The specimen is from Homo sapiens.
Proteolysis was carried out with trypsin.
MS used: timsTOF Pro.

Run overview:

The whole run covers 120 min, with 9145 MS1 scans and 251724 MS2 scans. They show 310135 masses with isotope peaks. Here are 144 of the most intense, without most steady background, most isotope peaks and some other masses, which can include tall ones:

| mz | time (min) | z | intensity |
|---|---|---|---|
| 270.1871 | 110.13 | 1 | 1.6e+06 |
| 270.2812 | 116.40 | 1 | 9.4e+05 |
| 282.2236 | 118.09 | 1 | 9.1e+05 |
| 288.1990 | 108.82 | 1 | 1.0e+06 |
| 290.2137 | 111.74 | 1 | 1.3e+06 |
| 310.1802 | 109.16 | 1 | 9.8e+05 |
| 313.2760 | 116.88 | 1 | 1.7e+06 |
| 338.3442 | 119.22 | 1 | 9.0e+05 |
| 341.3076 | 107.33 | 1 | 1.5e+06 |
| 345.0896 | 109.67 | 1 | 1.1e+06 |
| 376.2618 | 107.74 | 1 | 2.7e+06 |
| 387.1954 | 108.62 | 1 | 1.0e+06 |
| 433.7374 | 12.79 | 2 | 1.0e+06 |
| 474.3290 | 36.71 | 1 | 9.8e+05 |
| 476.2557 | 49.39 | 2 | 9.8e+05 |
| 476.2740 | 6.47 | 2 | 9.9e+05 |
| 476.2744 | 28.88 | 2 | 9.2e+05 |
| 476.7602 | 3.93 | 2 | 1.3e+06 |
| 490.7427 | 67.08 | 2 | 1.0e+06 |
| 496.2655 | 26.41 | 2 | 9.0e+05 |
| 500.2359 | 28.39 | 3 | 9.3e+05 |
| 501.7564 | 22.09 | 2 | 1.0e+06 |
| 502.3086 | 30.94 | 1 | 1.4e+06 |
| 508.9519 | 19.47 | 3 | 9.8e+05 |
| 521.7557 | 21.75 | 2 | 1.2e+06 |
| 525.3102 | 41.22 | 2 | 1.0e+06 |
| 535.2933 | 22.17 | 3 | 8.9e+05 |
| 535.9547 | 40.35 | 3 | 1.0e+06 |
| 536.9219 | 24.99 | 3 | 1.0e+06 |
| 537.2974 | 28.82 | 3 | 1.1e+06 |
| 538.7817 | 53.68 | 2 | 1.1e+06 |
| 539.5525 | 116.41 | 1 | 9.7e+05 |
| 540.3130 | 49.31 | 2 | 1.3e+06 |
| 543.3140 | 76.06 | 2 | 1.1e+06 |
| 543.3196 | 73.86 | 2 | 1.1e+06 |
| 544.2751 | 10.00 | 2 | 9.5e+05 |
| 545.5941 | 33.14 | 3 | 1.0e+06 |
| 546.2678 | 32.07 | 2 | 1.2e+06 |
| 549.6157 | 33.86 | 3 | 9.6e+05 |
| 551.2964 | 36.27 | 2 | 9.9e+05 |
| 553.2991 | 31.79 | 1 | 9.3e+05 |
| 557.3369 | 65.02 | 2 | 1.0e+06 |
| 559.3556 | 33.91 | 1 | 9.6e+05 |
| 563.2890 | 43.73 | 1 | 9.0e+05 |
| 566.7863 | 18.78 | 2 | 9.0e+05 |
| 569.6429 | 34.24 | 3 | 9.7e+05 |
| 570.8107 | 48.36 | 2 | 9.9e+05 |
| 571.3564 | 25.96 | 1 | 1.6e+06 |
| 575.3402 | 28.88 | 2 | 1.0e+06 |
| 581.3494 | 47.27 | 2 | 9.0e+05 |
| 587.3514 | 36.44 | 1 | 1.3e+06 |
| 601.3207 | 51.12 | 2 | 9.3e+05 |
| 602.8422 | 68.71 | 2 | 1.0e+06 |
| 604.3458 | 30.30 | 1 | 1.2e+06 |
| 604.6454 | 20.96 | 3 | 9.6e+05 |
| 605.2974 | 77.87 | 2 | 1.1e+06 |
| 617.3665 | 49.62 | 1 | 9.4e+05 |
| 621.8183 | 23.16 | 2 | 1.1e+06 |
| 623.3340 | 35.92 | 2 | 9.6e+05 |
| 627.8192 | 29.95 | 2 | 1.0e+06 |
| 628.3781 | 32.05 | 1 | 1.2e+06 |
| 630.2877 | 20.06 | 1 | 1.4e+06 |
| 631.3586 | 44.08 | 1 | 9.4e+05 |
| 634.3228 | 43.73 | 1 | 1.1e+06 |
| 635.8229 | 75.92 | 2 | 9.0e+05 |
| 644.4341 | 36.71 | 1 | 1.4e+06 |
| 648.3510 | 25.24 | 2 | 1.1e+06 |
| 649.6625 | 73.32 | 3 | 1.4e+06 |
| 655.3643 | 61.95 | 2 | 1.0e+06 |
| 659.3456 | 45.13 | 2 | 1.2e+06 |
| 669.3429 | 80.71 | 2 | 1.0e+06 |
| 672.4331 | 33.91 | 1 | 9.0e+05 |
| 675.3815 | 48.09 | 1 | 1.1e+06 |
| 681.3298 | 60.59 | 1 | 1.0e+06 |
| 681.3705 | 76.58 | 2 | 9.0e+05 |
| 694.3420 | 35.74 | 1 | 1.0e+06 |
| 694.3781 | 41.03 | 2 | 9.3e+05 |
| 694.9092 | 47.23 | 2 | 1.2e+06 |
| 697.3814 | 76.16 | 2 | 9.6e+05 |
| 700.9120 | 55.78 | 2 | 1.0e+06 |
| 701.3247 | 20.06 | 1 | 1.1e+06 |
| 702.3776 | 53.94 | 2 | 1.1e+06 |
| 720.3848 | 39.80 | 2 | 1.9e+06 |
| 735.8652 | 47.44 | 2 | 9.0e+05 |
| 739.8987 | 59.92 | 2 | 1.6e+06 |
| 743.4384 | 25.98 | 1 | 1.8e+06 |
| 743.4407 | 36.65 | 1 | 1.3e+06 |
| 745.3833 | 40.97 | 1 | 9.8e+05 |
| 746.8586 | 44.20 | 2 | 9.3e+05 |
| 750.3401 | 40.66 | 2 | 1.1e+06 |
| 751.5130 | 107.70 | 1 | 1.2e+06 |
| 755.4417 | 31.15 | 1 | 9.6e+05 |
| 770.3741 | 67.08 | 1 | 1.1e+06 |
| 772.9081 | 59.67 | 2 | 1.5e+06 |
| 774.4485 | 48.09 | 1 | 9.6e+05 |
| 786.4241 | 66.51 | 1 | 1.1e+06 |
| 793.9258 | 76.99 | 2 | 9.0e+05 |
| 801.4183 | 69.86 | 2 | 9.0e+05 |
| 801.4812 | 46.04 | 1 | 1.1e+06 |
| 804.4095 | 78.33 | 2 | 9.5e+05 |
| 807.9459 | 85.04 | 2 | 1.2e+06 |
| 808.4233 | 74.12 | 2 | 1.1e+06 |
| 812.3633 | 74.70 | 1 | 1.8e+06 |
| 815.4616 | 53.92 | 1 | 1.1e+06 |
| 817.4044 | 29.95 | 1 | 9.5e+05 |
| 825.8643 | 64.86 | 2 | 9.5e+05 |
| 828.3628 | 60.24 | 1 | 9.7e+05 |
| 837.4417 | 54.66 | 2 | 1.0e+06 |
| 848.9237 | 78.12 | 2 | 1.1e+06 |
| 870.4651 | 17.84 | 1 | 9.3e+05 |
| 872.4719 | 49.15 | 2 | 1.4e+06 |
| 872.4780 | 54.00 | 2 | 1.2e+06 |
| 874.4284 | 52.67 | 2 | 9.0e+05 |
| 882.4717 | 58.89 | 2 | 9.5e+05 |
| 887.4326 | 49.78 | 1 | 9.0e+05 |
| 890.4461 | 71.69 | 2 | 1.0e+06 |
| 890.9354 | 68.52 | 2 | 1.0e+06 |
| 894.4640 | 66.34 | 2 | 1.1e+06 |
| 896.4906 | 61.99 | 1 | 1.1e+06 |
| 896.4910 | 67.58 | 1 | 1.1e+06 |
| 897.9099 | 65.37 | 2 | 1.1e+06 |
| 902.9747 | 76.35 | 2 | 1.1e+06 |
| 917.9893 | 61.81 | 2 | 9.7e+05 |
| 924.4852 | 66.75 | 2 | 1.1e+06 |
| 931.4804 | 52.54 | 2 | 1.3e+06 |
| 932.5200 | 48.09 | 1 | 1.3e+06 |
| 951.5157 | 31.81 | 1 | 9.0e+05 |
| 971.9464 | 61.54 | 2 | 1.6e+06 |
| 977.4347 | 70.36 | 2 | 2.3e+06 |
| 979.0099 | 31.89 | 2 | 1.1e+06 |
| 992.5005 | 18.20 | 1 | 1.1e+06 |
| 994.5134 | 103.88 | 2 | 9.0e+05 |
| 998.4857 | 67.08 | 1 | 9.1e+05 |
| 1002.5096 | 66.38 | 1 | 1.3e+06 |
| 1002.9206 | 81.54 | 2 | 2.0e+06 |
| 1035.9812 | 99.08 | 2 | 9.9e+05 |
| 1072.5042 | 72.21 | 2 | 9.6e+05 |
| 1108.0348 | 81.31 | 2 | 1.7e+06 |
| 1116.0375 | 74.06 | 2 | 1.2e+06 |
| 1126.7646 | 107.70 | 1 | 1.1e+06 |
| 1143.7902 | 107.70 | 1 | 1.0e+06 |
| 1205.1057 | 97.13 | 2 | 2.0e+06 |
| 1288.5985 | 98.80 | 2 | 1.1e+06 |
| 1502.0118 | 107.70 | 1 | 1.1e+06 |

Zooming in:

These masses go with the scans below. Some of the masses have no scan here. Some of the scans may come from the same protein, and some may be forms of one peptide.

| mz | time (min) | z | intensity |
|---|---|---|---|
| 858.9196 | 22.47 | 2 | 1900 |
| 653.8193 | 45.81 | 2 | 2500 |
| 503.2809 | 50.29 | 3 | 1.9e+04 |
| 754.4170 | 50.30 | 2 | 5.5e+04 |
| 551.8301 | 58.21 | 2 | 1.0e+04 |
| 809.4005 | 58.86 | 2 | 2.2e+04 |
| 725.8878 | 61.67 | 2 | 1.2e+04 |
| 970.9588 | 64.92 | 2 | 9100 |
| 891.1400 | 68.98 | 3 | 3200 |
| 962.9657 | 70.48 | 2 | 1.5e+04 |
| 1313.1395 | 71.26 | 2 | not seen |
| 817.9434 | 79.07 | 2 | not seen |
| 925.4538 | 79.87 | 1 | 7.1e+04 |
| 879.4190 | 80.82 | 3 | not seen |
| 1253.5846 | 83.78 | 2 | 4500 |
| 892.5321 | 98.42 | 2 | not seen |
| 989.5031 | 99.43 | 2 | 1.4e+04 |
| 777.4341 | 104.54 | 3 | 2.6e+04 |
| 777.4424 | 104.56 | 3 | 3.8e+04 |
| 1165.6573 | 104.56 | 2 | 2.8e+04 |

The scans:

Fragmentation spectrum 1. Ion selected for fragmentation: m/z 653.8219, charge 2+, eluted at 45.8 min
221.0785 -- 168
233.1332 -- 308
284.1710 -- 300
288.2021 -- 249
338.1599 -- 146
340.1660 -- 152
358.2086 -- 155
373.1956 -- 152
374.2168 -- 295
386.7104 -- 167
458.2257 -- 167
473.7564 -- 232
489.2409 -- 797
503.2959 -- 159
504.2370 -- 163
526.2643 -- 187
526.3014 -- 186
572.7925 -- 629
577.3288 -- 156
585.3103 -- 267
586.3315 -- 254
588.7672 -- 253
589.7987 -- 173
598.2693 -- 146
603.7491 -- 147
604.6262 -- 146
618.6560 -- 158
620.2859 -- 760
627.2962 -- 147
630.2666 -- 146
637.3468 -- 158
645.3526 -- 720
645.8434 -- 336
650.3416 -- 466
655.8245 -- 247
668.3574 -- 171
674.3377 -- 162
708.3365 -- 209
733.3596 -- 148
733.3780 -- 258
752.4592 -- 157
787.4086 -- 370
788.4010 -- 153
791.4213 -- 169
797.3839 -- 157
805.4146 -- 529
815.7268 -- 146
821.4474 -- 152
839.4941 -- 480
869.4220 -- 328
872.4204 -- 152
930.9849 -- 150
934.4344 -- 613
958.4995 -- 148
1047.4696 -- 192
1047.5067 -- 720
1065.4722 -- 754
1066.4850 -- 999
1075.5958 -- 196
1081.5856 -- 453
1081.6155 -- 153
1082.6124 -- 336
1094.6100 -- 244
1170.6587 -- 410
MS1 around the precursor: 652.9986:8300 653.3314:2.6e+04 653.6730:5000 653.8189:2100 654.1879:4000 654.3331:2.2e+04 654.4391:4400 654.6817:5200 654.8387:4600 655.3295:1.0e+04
Proposed peptide: IQMSNLMN(deam)QAR
How sure: 0.95
Source protein: V-type proton ATPase subunit E 1 (ATP6V1E1, P36543)
Assigned peaks:
373.1956  b3
374.2168  y3
489.2409  y4
588.7672  y10-NH3^2
620.2859  y5
733.3596  y6
934.4344  y8
1047.4696  y9-H2O
1065.4722  y9
1066.4850  y9 13C

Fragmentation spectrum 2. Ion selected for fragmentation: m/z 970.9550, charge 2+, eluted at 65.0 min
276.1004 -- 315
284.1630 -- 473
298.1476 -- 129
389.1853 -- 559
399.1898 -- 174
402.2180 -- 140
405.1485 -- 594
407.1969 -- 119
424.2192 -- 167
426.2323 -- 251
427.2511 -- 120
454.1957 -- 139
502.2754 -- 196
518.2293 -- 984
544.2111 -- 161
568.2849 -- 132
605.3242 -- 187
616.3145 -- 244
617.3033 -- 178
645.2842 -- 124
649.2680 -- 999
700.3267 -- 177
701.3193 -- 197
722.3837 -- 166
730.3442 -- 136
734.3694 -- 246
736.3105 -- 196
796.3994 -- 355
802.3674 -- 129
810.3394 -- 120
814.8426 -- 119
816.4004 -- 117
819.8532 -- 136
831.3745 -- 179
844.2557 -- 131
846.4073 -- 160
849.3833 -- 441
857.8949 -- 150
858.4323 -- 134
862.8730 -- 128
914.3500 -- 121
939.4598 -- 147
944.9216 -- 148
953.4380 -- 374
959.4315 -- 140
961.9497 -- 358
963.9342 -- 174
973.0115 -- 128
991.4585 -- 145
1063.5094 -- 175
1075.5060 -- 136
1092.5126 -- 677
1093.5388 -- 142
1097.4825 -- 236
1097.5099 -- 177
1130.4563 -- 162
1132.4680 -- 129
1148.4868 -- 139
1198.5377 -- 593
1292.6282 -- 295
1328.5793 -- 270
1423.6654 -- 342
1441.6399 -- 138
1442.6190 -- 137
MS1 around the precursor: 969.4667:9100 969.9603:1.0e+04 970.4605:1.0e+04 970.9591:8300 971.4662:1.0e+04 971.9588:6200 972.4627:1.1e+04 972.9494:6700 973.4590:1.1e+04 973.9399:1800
Proposed peptide: M(ox)EQLMSITQEETESLR
How sure: 0.99
Source protein: E3 ubiquitin-protein ligase LRSAM1 (LRSAM1, Q6UWE0)
Assigned peaks:
405.1485  b3
518.2293  b4
605.3242  y5
649.2680  b5
734.3694  y6
736.3105  b6
831.3745  b7-H2O
849.3833  b7
961.9497  p-H2O^2
991.4585  y8
1075.5060  y9-NH3
1092.5126  y9
1292.6282  y11
1423.6654  y12
Likely also present: TC(pam)LLNETGDEPFQYKN/2 at m/z 971.94, with b2 276.1004, b3 389.1853, y3 424.2192, b5 616.3145, y6 796.3994, b7 846.4073, y9 1097.4825, y10 1198.5377

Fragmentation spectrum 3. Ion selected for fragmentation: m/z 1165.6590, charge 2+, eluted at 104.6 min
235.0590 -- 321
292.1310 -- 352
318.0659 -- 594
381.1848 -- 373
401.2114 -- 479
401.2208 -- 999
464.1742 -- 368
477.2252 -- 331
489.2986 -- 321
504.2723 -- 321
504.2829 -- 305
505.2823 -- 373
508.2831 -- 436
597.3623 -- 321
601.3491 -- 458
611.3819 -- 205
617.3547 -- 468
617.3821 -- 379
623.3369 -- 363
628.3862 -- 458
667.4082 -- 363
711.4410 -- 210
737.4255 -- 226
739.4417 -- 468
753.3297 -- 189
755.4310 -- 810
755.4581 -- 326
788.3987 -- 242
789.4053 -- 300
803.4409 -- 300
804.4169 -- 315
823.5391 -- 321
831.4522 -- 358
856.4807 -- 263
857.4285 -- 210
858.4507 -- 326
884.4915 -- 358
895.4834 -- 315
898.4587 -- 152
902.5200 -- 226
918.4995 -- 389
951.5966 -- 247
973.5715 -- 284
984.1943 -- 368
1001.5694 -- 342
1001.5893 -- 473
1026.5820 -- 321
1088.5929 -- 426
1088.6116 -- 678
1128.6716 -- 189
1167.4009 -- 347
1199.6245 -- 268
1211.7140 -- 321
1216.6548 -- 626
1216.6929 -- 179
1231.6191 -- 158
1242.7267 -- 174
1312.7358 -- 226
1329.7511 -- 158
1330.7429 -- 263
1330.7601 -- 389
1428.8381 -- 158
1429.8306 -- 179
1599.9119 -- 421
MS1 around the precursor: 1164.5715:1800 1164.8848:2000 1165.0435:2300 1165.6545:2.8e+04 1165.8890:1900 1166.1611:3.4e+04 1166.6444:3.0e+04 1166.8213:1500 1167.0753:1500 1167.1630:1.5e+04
Proposed peptide: YQVLLDGLVLQGLYQLLEPR
How sure: 0.99
Source protein: V-type proton ATPase subunit E 1 (ATP6V1E1, P36543)
Assigned peaks:
292.1310  b2
401.2114  y3
504.2829  b4
617.3547  b5
737.4255  y6-H2O
755.4310  y6
789.4053  b7
884.4915  b8-H2O
918.4995  y7
973.5715  a9
1001.5694  b9
1088.6116  y9
1199.6245  y10-NH3
1216.6548  y10
1242.7267  b11
1312.7358  y11-NH3
1329.7511  y11
1428.8381  y12
1429.8306  y12 13C

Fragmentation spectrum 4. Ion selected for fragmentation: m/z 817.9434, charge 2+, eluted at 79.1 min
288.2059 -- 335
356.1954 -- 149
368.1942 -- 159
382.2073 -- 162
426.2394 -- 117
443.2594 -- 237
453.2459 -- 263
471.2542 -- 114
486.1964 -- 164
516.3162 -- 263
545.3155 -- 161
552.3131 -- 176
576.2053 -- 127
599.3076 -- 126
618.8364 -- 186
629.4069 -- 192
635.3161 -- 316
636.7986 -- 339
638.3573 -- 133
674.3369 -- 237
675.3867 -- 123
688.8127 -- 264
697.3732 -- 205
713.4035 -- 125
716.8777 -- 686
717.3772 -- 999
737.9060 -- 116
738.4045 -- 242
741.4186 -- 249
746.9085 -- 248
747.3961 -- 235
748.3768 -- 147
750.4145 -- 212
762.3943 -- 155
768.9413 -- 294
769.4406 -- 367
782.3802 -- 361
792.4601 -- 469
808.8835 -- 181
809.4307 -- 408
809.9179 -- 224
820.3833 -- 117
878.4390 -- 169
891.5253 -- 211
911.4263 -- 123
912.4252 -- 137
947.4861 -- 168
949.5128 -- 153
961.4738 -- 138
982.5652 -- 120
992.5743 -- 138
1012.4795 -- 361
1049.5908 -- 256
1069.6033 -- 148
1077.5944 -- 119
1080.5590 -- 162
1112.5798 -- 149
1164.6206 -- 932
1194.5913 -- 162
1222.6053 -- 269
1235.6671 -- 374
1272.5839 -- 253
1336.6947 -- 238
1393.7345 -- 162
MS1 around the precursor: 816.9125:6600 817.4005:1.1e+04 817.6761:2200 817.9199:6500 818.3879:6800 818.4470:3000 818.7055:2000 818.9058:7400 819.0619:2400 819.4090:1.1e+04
Proposed peptide: AAVGTAN(deam)GTVYLLDLR
How sure: 0.99
Source protein: Telomerase protein component 1 (TEP1, Q99973)
Assigned peaks:
288.2059  y2
382.2073  b5-H2O
443.2594  a6
453.2459  b6-H2O
471.2542  b6
516.3162  y4
629.4069  y5
697.3732  y13^2
737.9060  y14-H2O^2
738.4045  y14-NH3^2
746.9085  y14^2
792.4601  y6
809.4307  p-NH3^2
891.5253  y7
992.5743  y8
1049.5908  y9
1164.6206  y10
1235.6671  y11
1336.6947  y12
1393.7345  y13

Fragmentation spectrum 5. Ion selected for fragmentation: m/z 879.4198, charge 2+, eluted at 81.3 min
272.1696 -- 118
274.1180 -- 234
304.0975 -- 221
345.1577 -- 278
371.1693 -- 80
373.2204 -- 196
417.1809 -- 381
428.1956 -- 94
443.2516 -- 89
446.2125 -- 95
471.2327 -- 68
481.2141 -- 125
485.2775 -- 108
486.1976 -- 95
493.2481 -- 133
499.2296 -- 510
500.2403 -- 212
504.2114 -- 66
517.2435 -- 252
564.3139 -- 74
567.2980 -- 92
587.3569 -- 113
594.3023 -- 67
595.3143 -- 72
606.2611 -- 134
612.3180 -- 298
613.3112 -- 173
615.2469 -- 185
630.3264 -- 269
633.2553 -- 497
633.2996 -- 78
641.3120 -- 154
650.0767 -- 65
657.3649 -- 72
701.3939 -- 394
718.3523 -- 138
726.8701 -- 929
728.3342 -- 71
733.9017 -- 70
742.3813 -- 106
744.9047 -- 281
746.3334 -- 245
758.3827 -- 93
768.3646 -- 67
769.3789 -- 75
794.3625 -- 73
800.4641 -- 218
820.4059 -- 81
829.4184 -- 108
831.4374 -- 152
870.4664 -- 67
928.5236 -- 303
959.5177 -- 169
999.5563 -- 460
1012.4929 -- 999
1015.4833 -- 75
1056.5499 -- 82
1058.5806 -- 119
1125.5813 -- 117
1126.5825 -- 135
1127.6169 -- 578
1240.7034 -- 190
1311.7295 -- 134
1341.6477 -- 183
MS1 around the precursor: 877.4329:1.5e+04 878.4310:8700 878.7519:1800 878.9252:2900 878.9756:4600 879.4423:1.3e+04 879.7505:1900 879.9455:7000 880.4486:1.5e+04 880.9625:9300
Proposed peptide: C(pam)ELSEIPFGAFATC(pam)K
How sure: 0.99
Source protein: E3 ubiquitin-protein ligase LRSAM1 (LRSAM1, Q6UWE0)
Assigned peaks:
304.0975  b2
417.1809  b3
443.2516  internal LSEI
486.1976  b4-H2O
493.2481  y4
504.2114  b4
615.2469  b5-H2O
633.2553  b5
728.3342  b6-H2O
746.3334  b6
768.3646  y7
1012.4929  y9
1125.5813  y10
1126.5825  y10 13C
1341.6477  y12
Likely also present: SWATAIQAQVNTLTPR/2 at m/z 878.97, with y2 272.1696, b2 274.1180, b3 345.1577, y3 373.2204, b5 517.2435, b6 630.3264, y6 701.3939, b7 758.3827, y7 800.4641, b8 829.4184, y8 928.5236, y9 999.5563, b10 1056.5499, y10 1127.6169, y11 1240.7034

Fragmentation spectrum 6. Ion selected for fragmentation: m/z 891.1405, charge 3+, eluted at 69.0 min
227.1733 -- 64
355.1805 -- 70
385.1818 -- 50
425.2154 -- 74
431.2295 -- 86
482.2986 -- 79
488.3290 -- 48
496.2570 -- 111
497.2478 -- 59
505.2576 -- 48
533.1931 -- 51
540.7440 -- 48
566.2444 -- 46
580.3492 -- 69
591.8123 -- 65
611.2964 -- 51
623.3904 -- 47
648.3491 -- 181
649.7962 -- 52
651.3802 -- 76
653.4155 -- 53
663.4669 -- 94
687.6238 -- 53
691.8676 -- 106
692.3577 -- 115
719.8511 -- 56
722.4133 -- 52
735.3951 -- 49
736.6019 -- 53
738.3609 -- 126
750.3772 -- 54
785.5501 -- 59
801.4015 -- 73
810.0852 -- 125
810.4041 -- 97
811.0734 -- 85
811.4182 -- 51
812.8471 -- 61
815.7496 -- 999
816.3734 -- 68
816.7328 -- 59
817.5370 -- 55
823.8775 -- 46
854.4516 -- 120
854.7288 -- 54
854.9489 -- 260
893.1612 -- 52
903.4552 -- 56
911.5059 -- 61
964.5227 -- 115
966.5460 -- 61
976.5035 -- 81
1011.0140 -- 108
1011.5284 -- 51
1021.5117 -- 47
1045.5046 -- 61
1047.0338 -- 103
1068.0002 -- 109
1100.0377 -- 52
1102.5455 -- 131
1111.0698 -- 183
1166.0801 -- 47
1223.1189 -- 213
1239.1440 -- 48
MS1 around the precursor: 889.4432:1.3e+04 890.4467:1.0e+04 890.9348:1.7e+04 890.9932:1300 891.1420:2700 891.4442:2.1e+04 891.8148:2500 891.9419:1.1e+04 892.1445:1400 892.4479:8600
Proposed peptide: LLPQQAANQPLDSPLC(pam)HQASLLSR
How sure: 0.90
Source protein: Telomerase protein component 1 (TEP1, Q99973)
Assigned peaks:
227.1733  b2
385.1818  internal QAAN
425.2154  internal PQQA
580.3492  b5
623.3904  a6
648.3491  y11^2
651.3802  b6
691.8676  y12^2
722.4133  b7
815.7496  y22^3
854.4516  y15^2
911.5059  y8
964.5227  b9
1011.0140  y18^2
1166.0801  y21-NH3^2
1223.1189  y22^2

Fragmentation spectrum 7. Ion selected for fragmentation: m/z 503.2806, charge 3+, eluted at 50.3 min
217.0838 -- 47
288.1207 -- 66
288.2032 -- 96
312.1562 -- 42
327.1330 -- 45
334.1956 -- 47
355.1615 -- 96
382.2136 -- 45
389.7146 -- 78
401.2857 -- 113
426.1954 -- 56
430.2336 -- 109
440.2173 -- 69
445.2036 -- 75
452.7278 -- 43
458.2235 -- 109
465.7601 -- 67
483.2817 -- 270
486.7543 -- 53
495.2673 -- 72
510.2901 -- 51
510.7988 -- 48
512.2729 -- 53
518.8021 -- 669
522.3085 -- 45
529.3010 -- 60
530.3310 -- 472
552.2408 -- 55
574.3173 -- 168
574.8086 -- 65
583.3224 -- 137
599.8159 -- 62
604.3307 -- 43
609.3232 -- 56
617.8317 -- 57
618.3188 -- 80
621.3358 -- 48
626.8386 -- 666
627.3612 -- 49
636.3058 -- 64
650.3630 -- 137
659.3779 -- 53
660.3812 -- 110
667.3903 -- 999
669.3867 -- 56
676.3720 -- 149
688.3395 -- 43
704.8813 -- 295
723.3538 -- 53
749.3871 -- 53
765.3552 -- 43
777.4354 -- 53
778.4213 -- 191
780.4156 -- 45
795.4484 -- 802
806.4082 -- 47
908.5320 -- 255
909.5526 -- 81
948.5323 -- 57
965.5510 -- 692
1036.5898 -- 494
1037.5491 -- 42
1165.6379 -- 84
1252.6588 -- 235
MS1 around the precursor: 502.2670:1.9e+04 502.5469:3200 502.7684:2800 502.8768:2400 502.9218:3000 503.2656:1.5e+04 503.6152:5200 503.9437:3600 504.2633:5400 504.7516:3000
Proposed peptide: VGVSEAGLQHEILR
How sure: 0.99
Source protein: E3 ubiquitin-protein ligase LRSAM1 (LRSAM1, Q6UWE0)
Assigned peaks:
217.0838  internal SE
288.1207  internal SEA
288.2032  y2
334.1956  y5^2
389.7146  y6-NH3^2
401.2857  y3
483.2817  y8^2
510.2901  y9-NH3^2
518.8021  y9^2
530.3310  y4
574.3173  y10-H2O^2
574.8086  y10-NH3^2
583.3224  y10^2
617.8317  y11-H2O^2
618.3188  y11-NH3^2
626.8386  y11^2
650.3630  y5-NH3
667.3903  y5
676.3720  y12^2
704.8813  y13^2
777.4354  y6-H2O
778.4213  y6-NH3
795.4484  y6
908.5320  y7
948.5323  y8-NH3
965.5510  y8
1036.5898  y9
1165.6379  y10
1252.6588  y11

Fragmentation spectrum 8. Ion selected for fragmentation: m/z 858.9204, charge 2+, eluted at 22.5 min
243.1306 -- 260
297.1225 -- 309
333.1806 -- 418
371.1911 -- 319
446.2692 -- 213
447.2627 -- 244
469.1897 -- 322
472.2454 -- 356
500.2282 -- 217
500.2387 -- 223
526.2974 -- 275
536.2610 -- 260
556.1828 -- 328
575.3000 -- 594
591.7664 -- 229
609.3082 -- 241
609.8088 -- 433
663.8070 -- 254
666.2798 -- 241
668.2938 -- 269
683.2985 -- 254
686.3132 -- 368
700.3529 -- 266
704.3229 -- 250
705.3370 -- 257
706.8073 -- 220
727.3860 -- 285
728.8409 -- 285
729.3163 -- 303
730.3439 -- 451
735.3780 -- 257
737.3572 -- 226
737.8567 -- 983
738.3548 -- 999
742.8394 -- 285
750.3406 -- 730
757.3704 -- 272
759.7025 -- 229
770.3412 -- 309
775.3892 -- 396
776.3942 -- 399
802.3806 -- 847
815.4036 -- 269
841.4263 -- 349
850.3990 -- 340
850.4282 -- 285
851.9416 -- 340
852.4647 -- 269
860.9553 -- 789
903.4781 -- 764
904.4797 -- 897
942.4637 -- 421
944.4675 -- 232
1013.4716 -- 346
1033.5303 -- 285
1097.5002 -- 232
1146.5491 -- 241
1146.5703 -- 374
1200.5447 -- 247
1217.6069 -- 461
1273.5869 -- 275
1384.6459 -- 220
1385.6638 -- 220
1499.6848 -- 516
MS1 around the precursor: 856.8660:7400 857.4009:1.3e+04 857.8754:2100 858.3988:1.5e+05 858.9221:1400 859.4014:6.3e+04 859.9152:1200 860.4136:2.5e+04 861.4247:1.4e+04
Proposed peptide: IEQEANEKAEEIDAK
How sure: 0.99
Source protein: V-type proton ATPase subunit E 1 (ATP6V1E1, P36543) (or a close relative)
Assigned peaks:
243.1306  b2
333.1806  y3
371.1911  b3
446.2692  y4
472.2454  a4
500.2387  b4
575.3000  y5
609.3082  y11^2
668.2938  b6-NH3
728.8409  y13-H2O^2
737.8567  y13^2
738.3548  y13^2 13C
750.3406  b13^2
757.3704  y7-H2O
775.3892  y7
776.3942  y7 13C
802.3806  y14^2
850.3990  p-NH3^2
903.4781  y8
942.4637  b8
1013.4716  b9
1146.5703  y10
1217.6069  y11
1384.6459  b12
1499.6848  b13

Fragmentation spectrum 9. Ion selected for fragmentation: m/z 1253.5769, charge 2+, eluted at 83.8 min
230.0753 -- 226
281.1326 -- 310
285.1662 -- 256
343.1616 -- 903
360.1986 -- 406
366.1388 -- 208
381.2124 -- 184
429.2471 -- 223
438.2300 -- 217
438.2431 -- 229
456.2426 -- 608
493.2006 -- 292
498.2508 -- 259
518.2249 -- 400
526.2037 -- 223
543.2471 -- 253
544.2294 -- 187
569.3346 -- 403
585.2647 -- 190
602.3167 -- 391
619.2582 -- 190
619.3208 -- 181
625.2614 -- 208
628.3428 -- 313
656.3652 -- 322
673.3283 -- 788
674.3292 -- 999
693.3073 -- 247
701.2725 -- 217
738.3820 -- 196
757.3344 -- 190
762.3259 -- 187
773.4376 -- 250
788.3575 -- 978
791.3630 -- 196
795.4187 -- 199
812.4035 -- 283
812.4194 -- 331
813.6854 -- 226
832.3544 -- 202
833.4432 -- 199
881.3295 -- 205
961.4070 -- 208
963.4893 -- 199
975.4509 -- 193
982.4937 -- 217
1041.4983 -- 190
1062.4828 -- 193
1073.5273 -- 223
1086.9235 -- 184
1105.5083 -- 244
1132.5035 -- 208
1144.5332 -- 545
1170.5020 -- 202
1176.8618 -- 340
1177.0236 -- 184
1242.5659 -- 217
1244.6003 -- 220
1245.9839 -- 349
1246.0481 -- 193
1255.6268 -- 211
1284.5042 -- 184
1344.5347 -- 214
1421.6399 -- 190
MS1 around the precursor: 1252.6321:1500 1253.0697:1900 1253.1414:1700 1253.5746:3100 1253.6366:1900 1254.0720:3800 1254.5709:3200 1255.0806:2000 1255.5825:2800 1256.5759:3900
Proposed peptide: DNLLISC(pam)SSDGSVGLWDPESGQR
How sure: 0.90
Source protein: Telomerase protein component 1 (TEP1, Q99973)
Assigned peaks:
230.0753  b2
285.1662  y2-H2O
343.1616  b3
360.1986  y3
438.2300  b4-H2O
456.2426  b4
569.3346  b5
656.3652  b6
673.3283  y6
788.3575  y7
812.4035  b7-H2O
1144.5332  y10

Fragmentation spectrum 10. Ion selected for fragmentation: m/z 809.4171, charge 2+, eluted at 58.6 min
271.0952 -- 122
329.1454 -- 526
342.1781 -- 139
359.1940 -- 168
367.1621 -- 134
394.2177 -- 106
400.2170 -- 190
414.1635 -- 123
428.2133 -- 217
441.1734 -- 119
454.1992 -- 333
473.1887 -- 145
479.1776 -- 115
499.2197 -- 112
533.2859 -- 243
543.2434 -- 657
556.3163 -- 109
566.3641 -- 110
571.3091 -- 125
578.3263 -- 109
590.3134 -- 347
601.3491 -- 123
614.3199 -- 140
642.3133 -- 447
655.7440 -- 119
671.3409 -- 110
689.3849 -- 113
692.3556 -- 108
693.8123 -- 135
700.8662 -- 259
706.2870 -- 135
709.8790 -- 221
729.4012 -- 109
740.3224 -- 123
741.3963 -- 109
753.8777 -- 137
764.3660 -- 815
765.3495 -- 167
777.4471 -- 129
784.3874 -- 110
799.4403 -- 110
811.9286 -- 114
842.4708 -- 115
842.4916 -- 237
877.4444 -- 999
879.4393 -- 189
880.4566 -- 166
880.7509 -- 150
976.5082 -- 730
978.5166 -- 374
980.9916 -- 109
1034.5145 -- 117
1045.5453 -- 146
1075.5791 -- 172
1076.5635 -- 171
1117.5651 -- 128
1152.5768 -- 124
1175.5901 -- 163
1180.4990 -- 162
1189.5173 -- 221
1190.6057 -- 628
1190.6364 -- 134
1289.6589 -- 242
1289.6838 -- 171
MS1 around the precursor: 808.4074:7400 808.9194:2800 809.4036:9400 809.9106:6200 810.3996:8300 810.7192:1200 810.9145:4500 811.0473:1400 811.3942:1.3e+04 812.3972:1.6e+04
Proposed peptide: AEQVDVVLC(pam)GGDTLK
How sure: 0.99
Source protein: Telomerase protein component 1 (TEP1, Q99973)
Assigned peaks:
329.1454  b3
400.2170  a4
428.2133  b4
533.2859  y5
543.2434  b5
590.3134  y6
642.3133  b6
700.8662  y13-NH3^2
764.3660  y7
877.4444  y8
976.5082  y9
1075.5791  y10
1190.6057  y11
1289.6838  y12

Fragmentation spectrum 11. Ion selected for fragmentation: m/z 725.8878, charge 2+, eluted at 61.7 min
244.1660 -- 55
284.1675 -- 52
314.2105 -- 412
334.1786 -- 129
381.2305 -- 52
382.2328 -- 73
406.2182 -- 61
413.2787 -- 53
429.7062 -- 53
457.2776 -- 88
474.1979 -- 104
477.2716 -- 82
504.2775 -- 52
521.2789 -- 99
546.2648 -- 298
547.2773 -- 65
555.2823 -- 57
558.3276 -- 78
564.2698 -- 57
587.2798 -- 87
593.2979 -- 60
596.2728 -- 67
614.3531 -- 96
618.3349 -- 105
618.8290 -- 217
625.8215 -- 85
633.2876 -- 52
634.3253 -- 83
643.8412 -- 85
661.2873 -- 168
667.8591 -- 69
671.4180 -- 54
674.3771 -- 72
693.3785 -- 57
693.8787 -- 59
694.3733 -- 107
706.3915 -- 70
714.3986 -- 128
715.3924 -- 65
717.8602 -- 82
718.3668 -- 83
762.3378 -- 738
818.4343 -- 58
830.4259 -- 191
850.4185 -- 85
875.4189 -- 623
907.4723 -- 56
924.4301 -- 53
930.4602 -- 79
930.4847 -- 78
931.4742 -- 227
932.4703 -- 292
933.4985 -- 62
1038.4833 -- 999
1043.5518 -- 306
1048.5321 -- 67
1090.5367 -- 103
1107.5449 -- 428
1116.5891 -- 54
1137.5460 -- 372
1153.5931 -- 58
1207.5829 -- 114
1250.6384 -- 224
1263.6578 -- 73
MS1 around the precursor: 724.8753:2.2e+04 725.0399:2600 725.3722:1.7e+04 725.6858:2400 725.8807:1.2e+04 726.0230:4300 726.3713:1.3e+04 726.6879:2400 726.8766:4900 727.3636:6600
Proposed peptide: TVLVYLTDANADR
How sure: 0.99
Source protein: Telomerase protein component 1 (TEP1, Q99973)
Assigned peaks:
314.2105  b3
413.2787  b4
429.7062  y8-NH3^2
477.2716  internal VYLT
546.2648  y5
558.3276  b5-H2O
625.8215  y11^2
661.2873  y6
671.4180  b6-H2O
762.3378  y7
875.4189  y8
1038.4833  y9
1137.5460  y10
1250.6384  y11

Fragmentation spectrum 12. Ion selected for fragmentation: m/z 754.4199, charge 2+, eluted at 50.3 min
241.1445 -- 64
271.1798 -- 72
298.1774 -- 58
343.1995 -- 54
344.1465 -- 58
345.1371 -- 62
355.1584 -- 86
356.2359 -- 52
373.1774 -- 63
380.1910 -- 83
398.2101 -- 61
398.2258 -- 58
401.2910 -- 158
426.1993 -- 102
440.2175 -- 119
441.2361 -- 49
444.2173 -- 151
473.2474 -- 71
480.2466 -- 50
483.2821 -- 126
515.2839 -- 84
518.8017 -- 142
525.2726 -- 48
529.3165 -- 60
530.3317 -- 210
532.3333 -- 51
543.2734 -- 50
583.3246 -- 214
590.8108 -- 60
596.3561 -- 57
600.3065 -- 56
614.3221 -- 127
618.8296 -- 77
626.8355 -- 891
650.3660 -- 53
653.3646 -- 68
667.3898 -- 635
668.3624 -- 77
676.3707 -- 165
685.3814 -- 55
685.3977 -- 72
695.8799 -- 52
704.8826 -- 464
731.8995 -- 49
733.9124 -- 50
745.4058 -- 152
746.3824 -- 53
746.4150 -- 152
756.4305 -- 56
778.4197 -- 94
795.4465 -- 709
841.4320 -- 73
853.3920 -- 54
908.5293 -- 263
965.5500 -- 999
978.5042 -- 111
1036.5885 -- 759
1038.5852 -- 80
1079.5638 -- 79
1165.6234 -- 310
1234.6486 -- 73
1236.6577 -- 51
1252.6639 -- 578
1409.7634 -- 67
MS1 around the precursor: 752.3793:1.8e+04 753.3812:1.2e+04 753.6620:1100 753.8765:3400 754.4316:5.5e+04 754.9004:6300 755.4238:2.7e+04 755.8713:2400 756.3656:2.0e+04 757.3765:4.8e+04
Same neutral mass as scan 7, in a different charge state and at about the same time. Recurring here: scan 7's y9, y9^2, y10, y10^2, y11, y11^2, y12^2 and y13^2.
Proposed peptide: VGVSEAGLQHEILR
How sure: 0.99
Source protein: E3 ubiquitin-protein ligase LRSAM1 (LRSAM1, Q6UWE0)
Assigned peaks:
271.1798  y2-NH3
343.1995  b4
380.1910  internal HEI
401.2910  y3
483.2821  y8^2
515.2839  a6
518.8017  y9^2
525.2726  b6-H2O
530.3317  y4
543.2734  b6
583.3246  y10^2
600.3065  b7
626.8355  y11^2
650.3660  y5-NH3
667.3898  y5
676.3707  y12^2
695.8799  y13-H2O^2
704.8826  y13^2
745.4058  p-H2O^2
778.4197  y6-NH3
795.4465  y6
841.4320  b9
908.5293  y7
965.5500  y8
978.5042  b10
1036.5885  y9
1165.6234  y10
1234.6486  y11-H2O
1252.6639  y11

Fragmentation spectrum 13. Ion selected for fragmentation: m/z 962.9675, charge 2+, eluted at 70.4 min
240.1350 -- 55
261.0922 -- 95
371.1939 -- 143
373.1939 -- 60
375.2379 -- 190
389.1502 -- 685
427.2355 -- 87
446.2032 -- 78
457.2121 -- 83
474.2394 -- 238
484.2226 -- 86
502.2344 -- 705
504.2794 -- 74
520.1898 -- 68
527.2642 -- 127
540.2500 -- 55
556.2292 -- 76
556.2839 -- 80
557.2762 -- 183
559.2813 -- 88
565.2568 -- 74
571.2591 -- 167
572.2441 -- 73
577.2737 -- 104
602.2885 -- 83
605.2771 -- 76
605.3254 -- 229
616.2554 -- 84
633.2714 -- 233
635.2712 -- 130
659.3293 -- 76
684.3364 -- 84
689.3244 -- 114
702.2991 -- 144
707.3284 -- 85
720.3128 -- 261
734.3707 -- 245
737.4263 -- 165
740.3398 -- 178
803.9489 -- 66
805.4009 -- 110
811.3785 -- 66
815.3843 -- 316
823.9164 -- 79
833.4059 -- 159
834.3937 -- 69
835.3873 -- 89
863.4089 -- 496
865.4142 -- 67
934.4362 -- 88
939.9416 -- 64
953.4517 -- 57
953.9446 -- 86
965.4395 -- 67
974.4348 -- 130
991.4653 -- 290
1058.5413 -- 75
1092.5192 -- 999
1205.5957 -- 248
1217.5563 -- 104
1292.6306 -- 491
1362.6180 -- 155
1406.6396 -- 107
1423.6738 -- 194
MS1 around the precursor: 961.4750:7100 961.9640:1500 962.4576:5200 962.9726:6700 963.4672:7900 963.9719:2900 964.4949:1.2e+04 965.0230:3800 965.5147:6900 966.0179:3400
Relative to scan 2, the neutral mass is about 15.98 Da lighter. Recurring here: scan 2's y5, y6, y8, y9, y11 and y12. Shifted by that mass: that scan's b7 to 833.4059.
Proposed peptide: MEQLMSITQEETESLR
How sure: 0.90
Source protein: E3 ubiquitin-protein ligase LRSAM1 (LRSAM1, Q6UWE0)
Assigned peaks:
261.0922  b2
371.1939  internal EQL
373.1939  internal QLM
375.2379  y3
389.1502  b3
474.2394  a4
484.2226  b4-H2O
502.2344  b4
504.2794  y4
605.2771  a5
605.3254  y5
616.2554  b5-NH3
633.2714  b5
702.2991  b6-H2O
720.3128  b6
734.3707  y6
805.4009  a7
815.3843  b7-H2O
823.9164  y14-H2O^2
833.4059  b7
863.4089  y7
934.4362  b8
953.9446  p-H2O^2
974.4348  y8-NH3
991.4653  y8
1092.5192  y9
1205.5957  y10
1292.6306  y11
1406.6396  y12-NH3
1423.6738  y12

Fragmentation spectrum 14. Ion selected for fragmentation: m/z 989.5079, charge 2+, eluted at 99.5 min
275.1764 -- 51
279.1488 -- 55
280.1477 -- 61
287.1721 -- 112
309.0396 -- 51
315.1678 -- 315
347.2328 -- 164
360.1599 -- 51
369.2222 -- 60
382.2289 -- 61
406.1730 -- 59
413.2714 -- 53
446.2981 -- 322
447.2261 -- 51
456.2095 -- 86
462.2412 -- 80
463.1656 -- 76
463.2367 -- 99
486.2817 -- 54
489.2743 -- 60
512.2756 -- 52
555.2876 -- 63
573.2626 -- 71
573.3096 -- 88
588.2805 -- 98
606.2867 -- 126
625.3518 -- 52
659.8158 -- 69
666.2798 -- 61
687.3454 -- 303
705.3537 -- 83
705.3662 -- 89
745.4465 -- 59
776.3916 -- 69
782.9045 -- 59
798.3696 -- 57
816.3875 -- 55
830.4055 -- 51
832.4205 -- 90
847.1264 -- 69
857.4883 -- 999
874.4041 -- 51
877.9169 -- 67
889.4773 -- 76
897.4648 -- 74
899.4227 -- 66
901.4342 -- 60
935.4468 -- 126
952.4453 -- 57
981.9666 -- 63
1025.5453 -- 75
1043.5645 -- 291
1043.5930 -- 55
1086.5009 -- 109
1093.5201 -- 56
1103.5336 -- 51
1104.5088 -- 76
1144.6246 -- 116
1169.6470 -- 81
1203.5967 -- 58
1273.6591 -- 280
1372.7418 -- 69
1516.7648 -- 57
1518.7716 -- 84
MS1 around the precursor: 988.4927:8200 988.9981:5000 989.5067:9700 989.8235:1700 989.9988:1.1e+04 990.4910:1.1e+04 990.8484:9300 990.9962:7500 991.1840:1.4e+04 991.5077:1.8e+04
Proposed peptide: NSLFGSVETWPWQVLSK
How sure: 0.99
Source protein: Heme-binding protein 1 (HEBP1, Q9NRV9)
Assigned peaks:
287.1721  a3
315.1678  b3
347.2328  y3
446.2981  y4
462.2412  b4
588.2805  b6-H2O
606.2867  b6
687.3454  b7-H2O
705.3537  b7
816.3875  b8-H2O
832.4205  y14^2
857.4883  y7
935.4468  b9
1025.5453  y8-H2O
1043.5645  y8
1103.5336  b10-H2O
1104.5088  b10-NH3
1144.6246  y9
1273.6591  y10
1372.7418  y11
1516.7648  y13

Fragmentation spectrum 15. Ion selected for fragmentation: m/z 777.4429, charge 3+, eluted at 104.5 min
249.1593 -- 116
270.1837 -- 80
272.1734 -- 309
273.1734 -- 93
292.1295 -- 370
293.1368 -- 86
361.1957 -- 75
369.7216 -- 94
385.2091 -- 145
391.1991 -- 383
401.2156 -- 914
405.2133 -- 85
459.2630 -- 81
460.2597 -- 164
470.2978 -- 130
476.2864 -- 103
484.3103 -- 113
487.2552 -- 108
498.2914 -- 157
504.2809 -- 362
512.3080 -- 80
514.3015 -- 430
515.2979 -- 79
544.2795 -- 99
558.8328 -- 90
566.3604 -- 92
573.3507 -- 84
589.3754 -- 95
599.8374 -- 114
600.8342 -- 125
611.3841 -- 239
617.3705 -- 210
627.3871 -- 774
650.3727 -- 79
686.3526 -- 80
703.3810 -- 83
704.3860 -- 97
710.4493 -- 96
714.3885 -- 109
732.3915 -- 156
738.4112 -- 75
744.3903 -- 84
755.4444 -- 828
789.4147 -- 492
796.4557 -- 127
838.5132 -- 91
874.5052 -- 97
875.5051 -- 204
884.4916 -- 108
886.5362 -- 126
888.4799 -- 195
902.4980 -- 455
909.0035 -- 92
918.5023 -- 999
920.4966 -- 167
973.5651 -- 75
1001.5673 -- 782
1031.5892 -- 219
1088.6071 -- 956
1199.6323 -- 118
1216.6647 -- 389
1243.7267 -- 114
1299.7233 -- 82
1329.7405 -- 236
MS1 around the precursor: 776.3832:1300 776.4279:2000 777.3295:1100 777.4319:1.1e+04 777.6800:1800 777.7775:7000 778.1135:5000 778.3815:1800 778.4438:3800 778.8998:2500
The same neutral mass as scan 3, at another charge and at about the same time. Shared peaks include scan 3's b7, b9, y3, y6, y7, y9, y10 and y11.
Proposed peptide: YQVLLDGLVLQGLYQLLEPR
How sure: 0.99
Source protein: V-type proton ATPase subunit E 1 (ATP6V1E1, P36543)
Assigned peaks:
270.1837  internal GLV
272.1734  y2
292.1295  b2
385.2091  internal DGLV
391.1991  b3
401.2156  y3
405.2133  internal LYQ
476.2864  a4
487.2552  b4-NH3
504.2809  b4
514.3015  y4
589.3754  a5
599.8374  y10-H2O^2
617.3705  b5
627.3871  y5
714.3885  b6-H2O
732.3915  b6
738.4112  y6-NH3
755.4444  y6
789.4147  b7
874.5052  a8
884.4916  b8-H2O
902.4980  b8
918.5023  y7
1001.5673  b9
1031.5892  y8
1088.6071  y9
1199.6323  y10-NH3
1216.6647  y10
1299.7233  b12
1329.7405  y11

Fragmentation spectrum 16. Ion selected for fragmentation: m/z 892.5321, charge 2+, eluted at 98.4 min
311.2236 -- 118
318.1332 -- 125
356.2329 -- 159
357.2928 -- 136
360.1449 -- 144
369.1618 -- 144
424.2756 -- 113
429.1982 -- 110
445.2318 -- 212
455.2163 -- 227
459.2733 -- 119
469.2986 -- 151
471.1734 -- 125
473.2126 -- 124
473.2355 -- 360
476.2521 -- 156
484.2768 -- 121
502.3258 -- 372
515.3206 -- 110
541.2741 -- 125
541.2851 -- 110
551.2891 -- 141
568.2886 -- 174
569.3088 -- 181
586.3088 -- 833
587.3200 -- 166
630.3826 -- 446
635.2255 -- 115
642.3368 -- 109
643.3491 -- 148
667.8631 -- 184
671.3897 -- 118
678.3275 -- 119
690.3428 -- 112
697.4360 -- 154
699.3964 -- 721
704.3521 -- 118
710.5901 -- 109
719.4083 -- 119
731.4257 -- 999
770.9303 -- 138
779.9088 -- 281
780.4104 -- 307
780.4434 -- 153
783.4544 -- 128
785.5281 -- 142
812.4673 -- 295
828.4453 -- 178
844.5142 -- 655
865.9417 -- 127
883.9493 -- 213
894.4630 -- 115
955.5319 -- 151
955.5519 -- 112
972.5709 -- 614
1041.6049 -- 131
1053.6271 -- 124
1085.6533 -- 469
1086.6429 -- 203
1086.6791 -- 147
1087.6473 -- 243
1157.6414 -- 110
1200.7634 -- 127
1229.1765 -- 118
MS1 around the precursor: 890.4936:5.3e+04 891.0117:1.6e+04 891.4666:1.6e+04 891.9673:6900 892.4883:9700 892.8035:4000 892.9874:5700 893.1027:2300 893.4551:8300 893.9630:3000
Proposed peptide: LIETELLQLTQLELK
How sure: 0.99
Source protein: E3 ubiquitin-protein ligase LRSAM1 (LRSAM1, Q6UWE0)
Assigned peaks:
484.2768  internal ELLQ
502.3258  y4
568.2886  b5-H2O
586.3088  b5
630.3826  y5
699.3964  b6
731.4257  y6
770.9303  y13-NH3^2
812.4673  b7
844.5142  y7
955.5519  y8-NH3
972.5709  y8
1053.6271  b9
1085.6533  y9

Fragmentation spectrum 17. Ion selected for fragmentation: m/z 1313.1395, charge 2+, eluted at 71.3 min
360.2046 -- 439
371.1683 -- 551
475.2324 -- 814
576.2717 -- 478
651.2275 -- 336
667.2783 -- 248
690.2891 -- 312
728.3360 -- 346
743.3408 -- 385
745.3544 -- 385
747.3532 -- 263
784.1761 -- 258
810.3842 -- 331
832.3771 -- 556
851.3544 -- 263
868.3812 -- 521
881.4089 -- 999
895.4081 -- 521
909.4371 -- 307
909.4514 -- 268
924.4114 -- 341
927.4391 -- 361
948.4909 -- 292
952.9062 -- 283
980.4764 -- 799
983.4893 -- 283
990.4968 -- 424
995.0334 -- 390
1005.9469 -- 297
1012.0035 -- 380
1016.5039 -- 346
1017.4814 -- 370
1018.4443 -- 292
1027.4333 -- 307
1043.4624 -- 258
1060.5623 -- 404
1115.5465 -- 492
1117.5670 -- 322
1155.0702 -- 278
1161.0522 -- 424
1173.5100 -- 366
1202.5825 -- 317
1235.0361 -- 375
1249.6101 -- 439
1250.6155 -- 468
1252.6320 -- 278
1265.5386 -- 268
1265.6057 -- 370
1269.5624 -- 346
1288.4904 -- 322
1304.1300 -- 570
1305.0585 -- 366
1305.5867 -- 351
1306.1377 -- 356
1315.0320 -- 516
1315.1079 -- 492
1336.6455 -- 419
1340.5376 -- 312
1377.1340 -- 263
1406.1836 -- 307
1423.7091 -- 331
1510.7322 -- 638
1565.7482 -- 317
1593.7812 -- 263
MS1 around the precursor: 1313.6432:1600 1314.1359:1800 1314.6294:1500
Proposed peptide: NQQSSSLSLAVSSSPTAVAFSTN(deam)GQR
How sure: 0.95
Source protein: Telomerase protein component 1 (TEP1, Q99973)
Assigned peaks:
360.2046  y3
371.1683  b3
475.2324  y4
576.2717  y5
745.3544  b7
747.3532  y15-NH3^2
810.3842  y7
832.3771  b8
881.4089  y8
927.4391  b9-H2O
980.4764  y9
1016.5039  b10
1202.5825  b12
1249.6101  y12
1250.6155  y12 13C
1304.1300  p-H2O^2
1336.6455  y13
1423.7091  y14
1510.7322  y15

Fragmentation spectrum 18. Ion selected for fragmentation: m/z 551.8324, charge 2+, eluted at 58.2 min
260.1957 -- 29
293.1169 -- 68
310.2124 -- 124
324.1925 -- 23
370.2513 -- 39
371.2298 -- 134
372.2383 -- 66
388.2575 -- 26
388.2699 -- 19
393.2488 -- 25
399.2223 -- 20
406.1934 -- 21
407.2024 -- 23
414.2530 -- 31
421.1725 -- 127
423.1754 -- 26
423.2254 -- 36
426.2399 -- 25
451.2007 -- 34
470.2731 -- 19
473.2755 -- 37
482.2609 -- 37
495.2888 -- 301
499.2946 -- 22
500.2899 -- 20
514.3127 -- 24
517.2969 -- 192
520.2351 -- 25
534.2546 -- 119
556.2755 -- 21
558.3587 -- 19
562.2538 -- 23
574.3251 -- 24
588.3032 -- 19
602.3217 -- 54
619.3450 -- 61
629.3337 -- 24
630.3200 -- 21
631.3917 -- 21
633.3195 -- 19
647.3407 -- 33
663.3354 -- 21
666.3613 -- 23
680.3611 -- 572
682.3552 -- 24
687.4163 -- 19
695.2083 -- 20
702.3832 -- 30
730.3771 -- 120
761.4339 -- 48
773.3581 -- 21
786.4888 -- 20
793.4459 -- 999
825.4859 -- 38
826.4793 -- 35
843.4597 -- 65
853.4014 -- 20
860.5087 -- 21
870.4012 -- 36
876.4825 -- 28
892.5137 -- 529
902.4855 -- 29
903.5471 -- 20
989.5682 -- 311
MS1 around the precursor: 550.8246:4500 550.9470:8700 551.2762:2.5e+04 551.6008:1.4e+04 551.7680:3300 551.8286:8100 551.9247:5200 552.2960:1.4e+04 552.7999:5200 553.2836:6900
Proposed peptide: IPVLYEQLK
How sure: 0.99
Source protein: Telomerase protein component 1 (TEP1, Q99973)
Assigned peaks:
260.1957  y2
310.2124  b3
371.2298  y3-NH3
388.2575  y3
421.1725  internal YEQ
473.2755  internal PVLY
495.2888  y8^2
517.2969  y4
534.2546  internal LYEQ
602.3217  internal PVLYE
663.3354  y5-NH3
680.3611  y5
730.3771  internal PVLYEQ
793.4459  y6
843.4597  b7
892.5137  y7
989.5682  y8

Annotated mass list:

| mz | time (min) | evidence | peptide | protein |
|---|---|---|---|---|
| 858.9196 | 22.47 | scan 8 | IEQEANEKAEEIDAK | ATP6V1E1 (or a close relative) |
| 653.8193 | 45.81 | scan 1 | IQMSNLMN(deam)QAR | ATP6V1E1 |
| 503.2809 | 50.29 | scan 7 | VGVSEAGLQHEILR | LRSAM1 |
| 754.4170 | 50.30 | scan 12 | VGVSEAGLQHEILR | LRSAM1 |
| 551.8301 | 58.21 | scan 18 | IPVLYEQLK | TEP1 |
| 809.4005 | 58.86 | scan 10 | AEQVDVVLC(pam)GGDTLK | TEP1 |
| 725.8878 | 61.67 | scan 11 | TVLVYLTDANADR | TEP1 |
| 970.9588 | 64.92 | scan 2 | M(ox)EQLMSITQEETESLR | LRSAM1 |
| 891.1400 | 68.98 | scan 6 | LLPQQAANQPLDSPLC(pam)HQASLLSR | TEP1 |
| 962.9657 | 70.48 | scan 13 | MEQLMSITQEETESLR | LRSAM1 |
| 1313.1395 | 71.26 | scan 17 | NQQSSSLSLAVSSSPTAVAFSTN(deam)GQR | TEP1 |
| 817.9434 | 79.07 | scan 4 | AAVGTAN(deam)GTVYLLDLR | TEP1 |
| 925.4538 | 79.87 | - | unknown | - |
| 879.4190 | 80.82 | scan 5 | C(pam)ELSEIPFGAFATC(pam)K | LRSAM1 |
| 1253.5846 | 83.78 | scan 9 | DNLLISC(pam)SSDGSVGLWDPESGQR | TEP1 |
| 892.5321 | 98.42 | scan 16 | LIETELLQLTQLELK | LRSAM1 |
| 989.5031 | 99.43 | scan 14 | NSLFGSVETWPWQVLSK | HEBP1 |
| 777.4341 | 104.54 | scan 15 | YQVLLDGLVLQGLYQLLEPR | ATP6V1E1 |
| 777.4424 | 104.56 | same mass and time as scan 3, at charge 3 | YQVLLDGLVLQGLYQLLEPR | ATP6V1E1 |
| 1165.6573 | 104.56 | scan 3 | YQVLLDGLVLQGLYQLLEPR | ATP6V1E1 |

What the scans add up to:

- Scans 1, 3, 8 and 15: 3 peptides of V-type proton ATPase subunit E 1 (ATP6V1E1, P36543). These scans cover residues 19-33, 70-80 and 112-131 of its 226 residues. 1 of the peptides could also come from a close relative.
- Scans 2, 5, 7, 12, 13 and 16: 4 peptides of E3 ubiquitin-protein ligase LRSAM1 (LRSAM1, Q6UWE0). These scans cover residues 39-53, 366-381, 477-491 and 611-624 of its 723 residues.
- Scans 4, 6, 9, 10, 11, 17 and 18: 7 peptides of Telomerase protein component 1 (TEP1, Q99973). These scans cover residues 625-633, 678-690, 716-730, 1623-1646, 1665-1706 and 2118-2140 of its 2627 residues.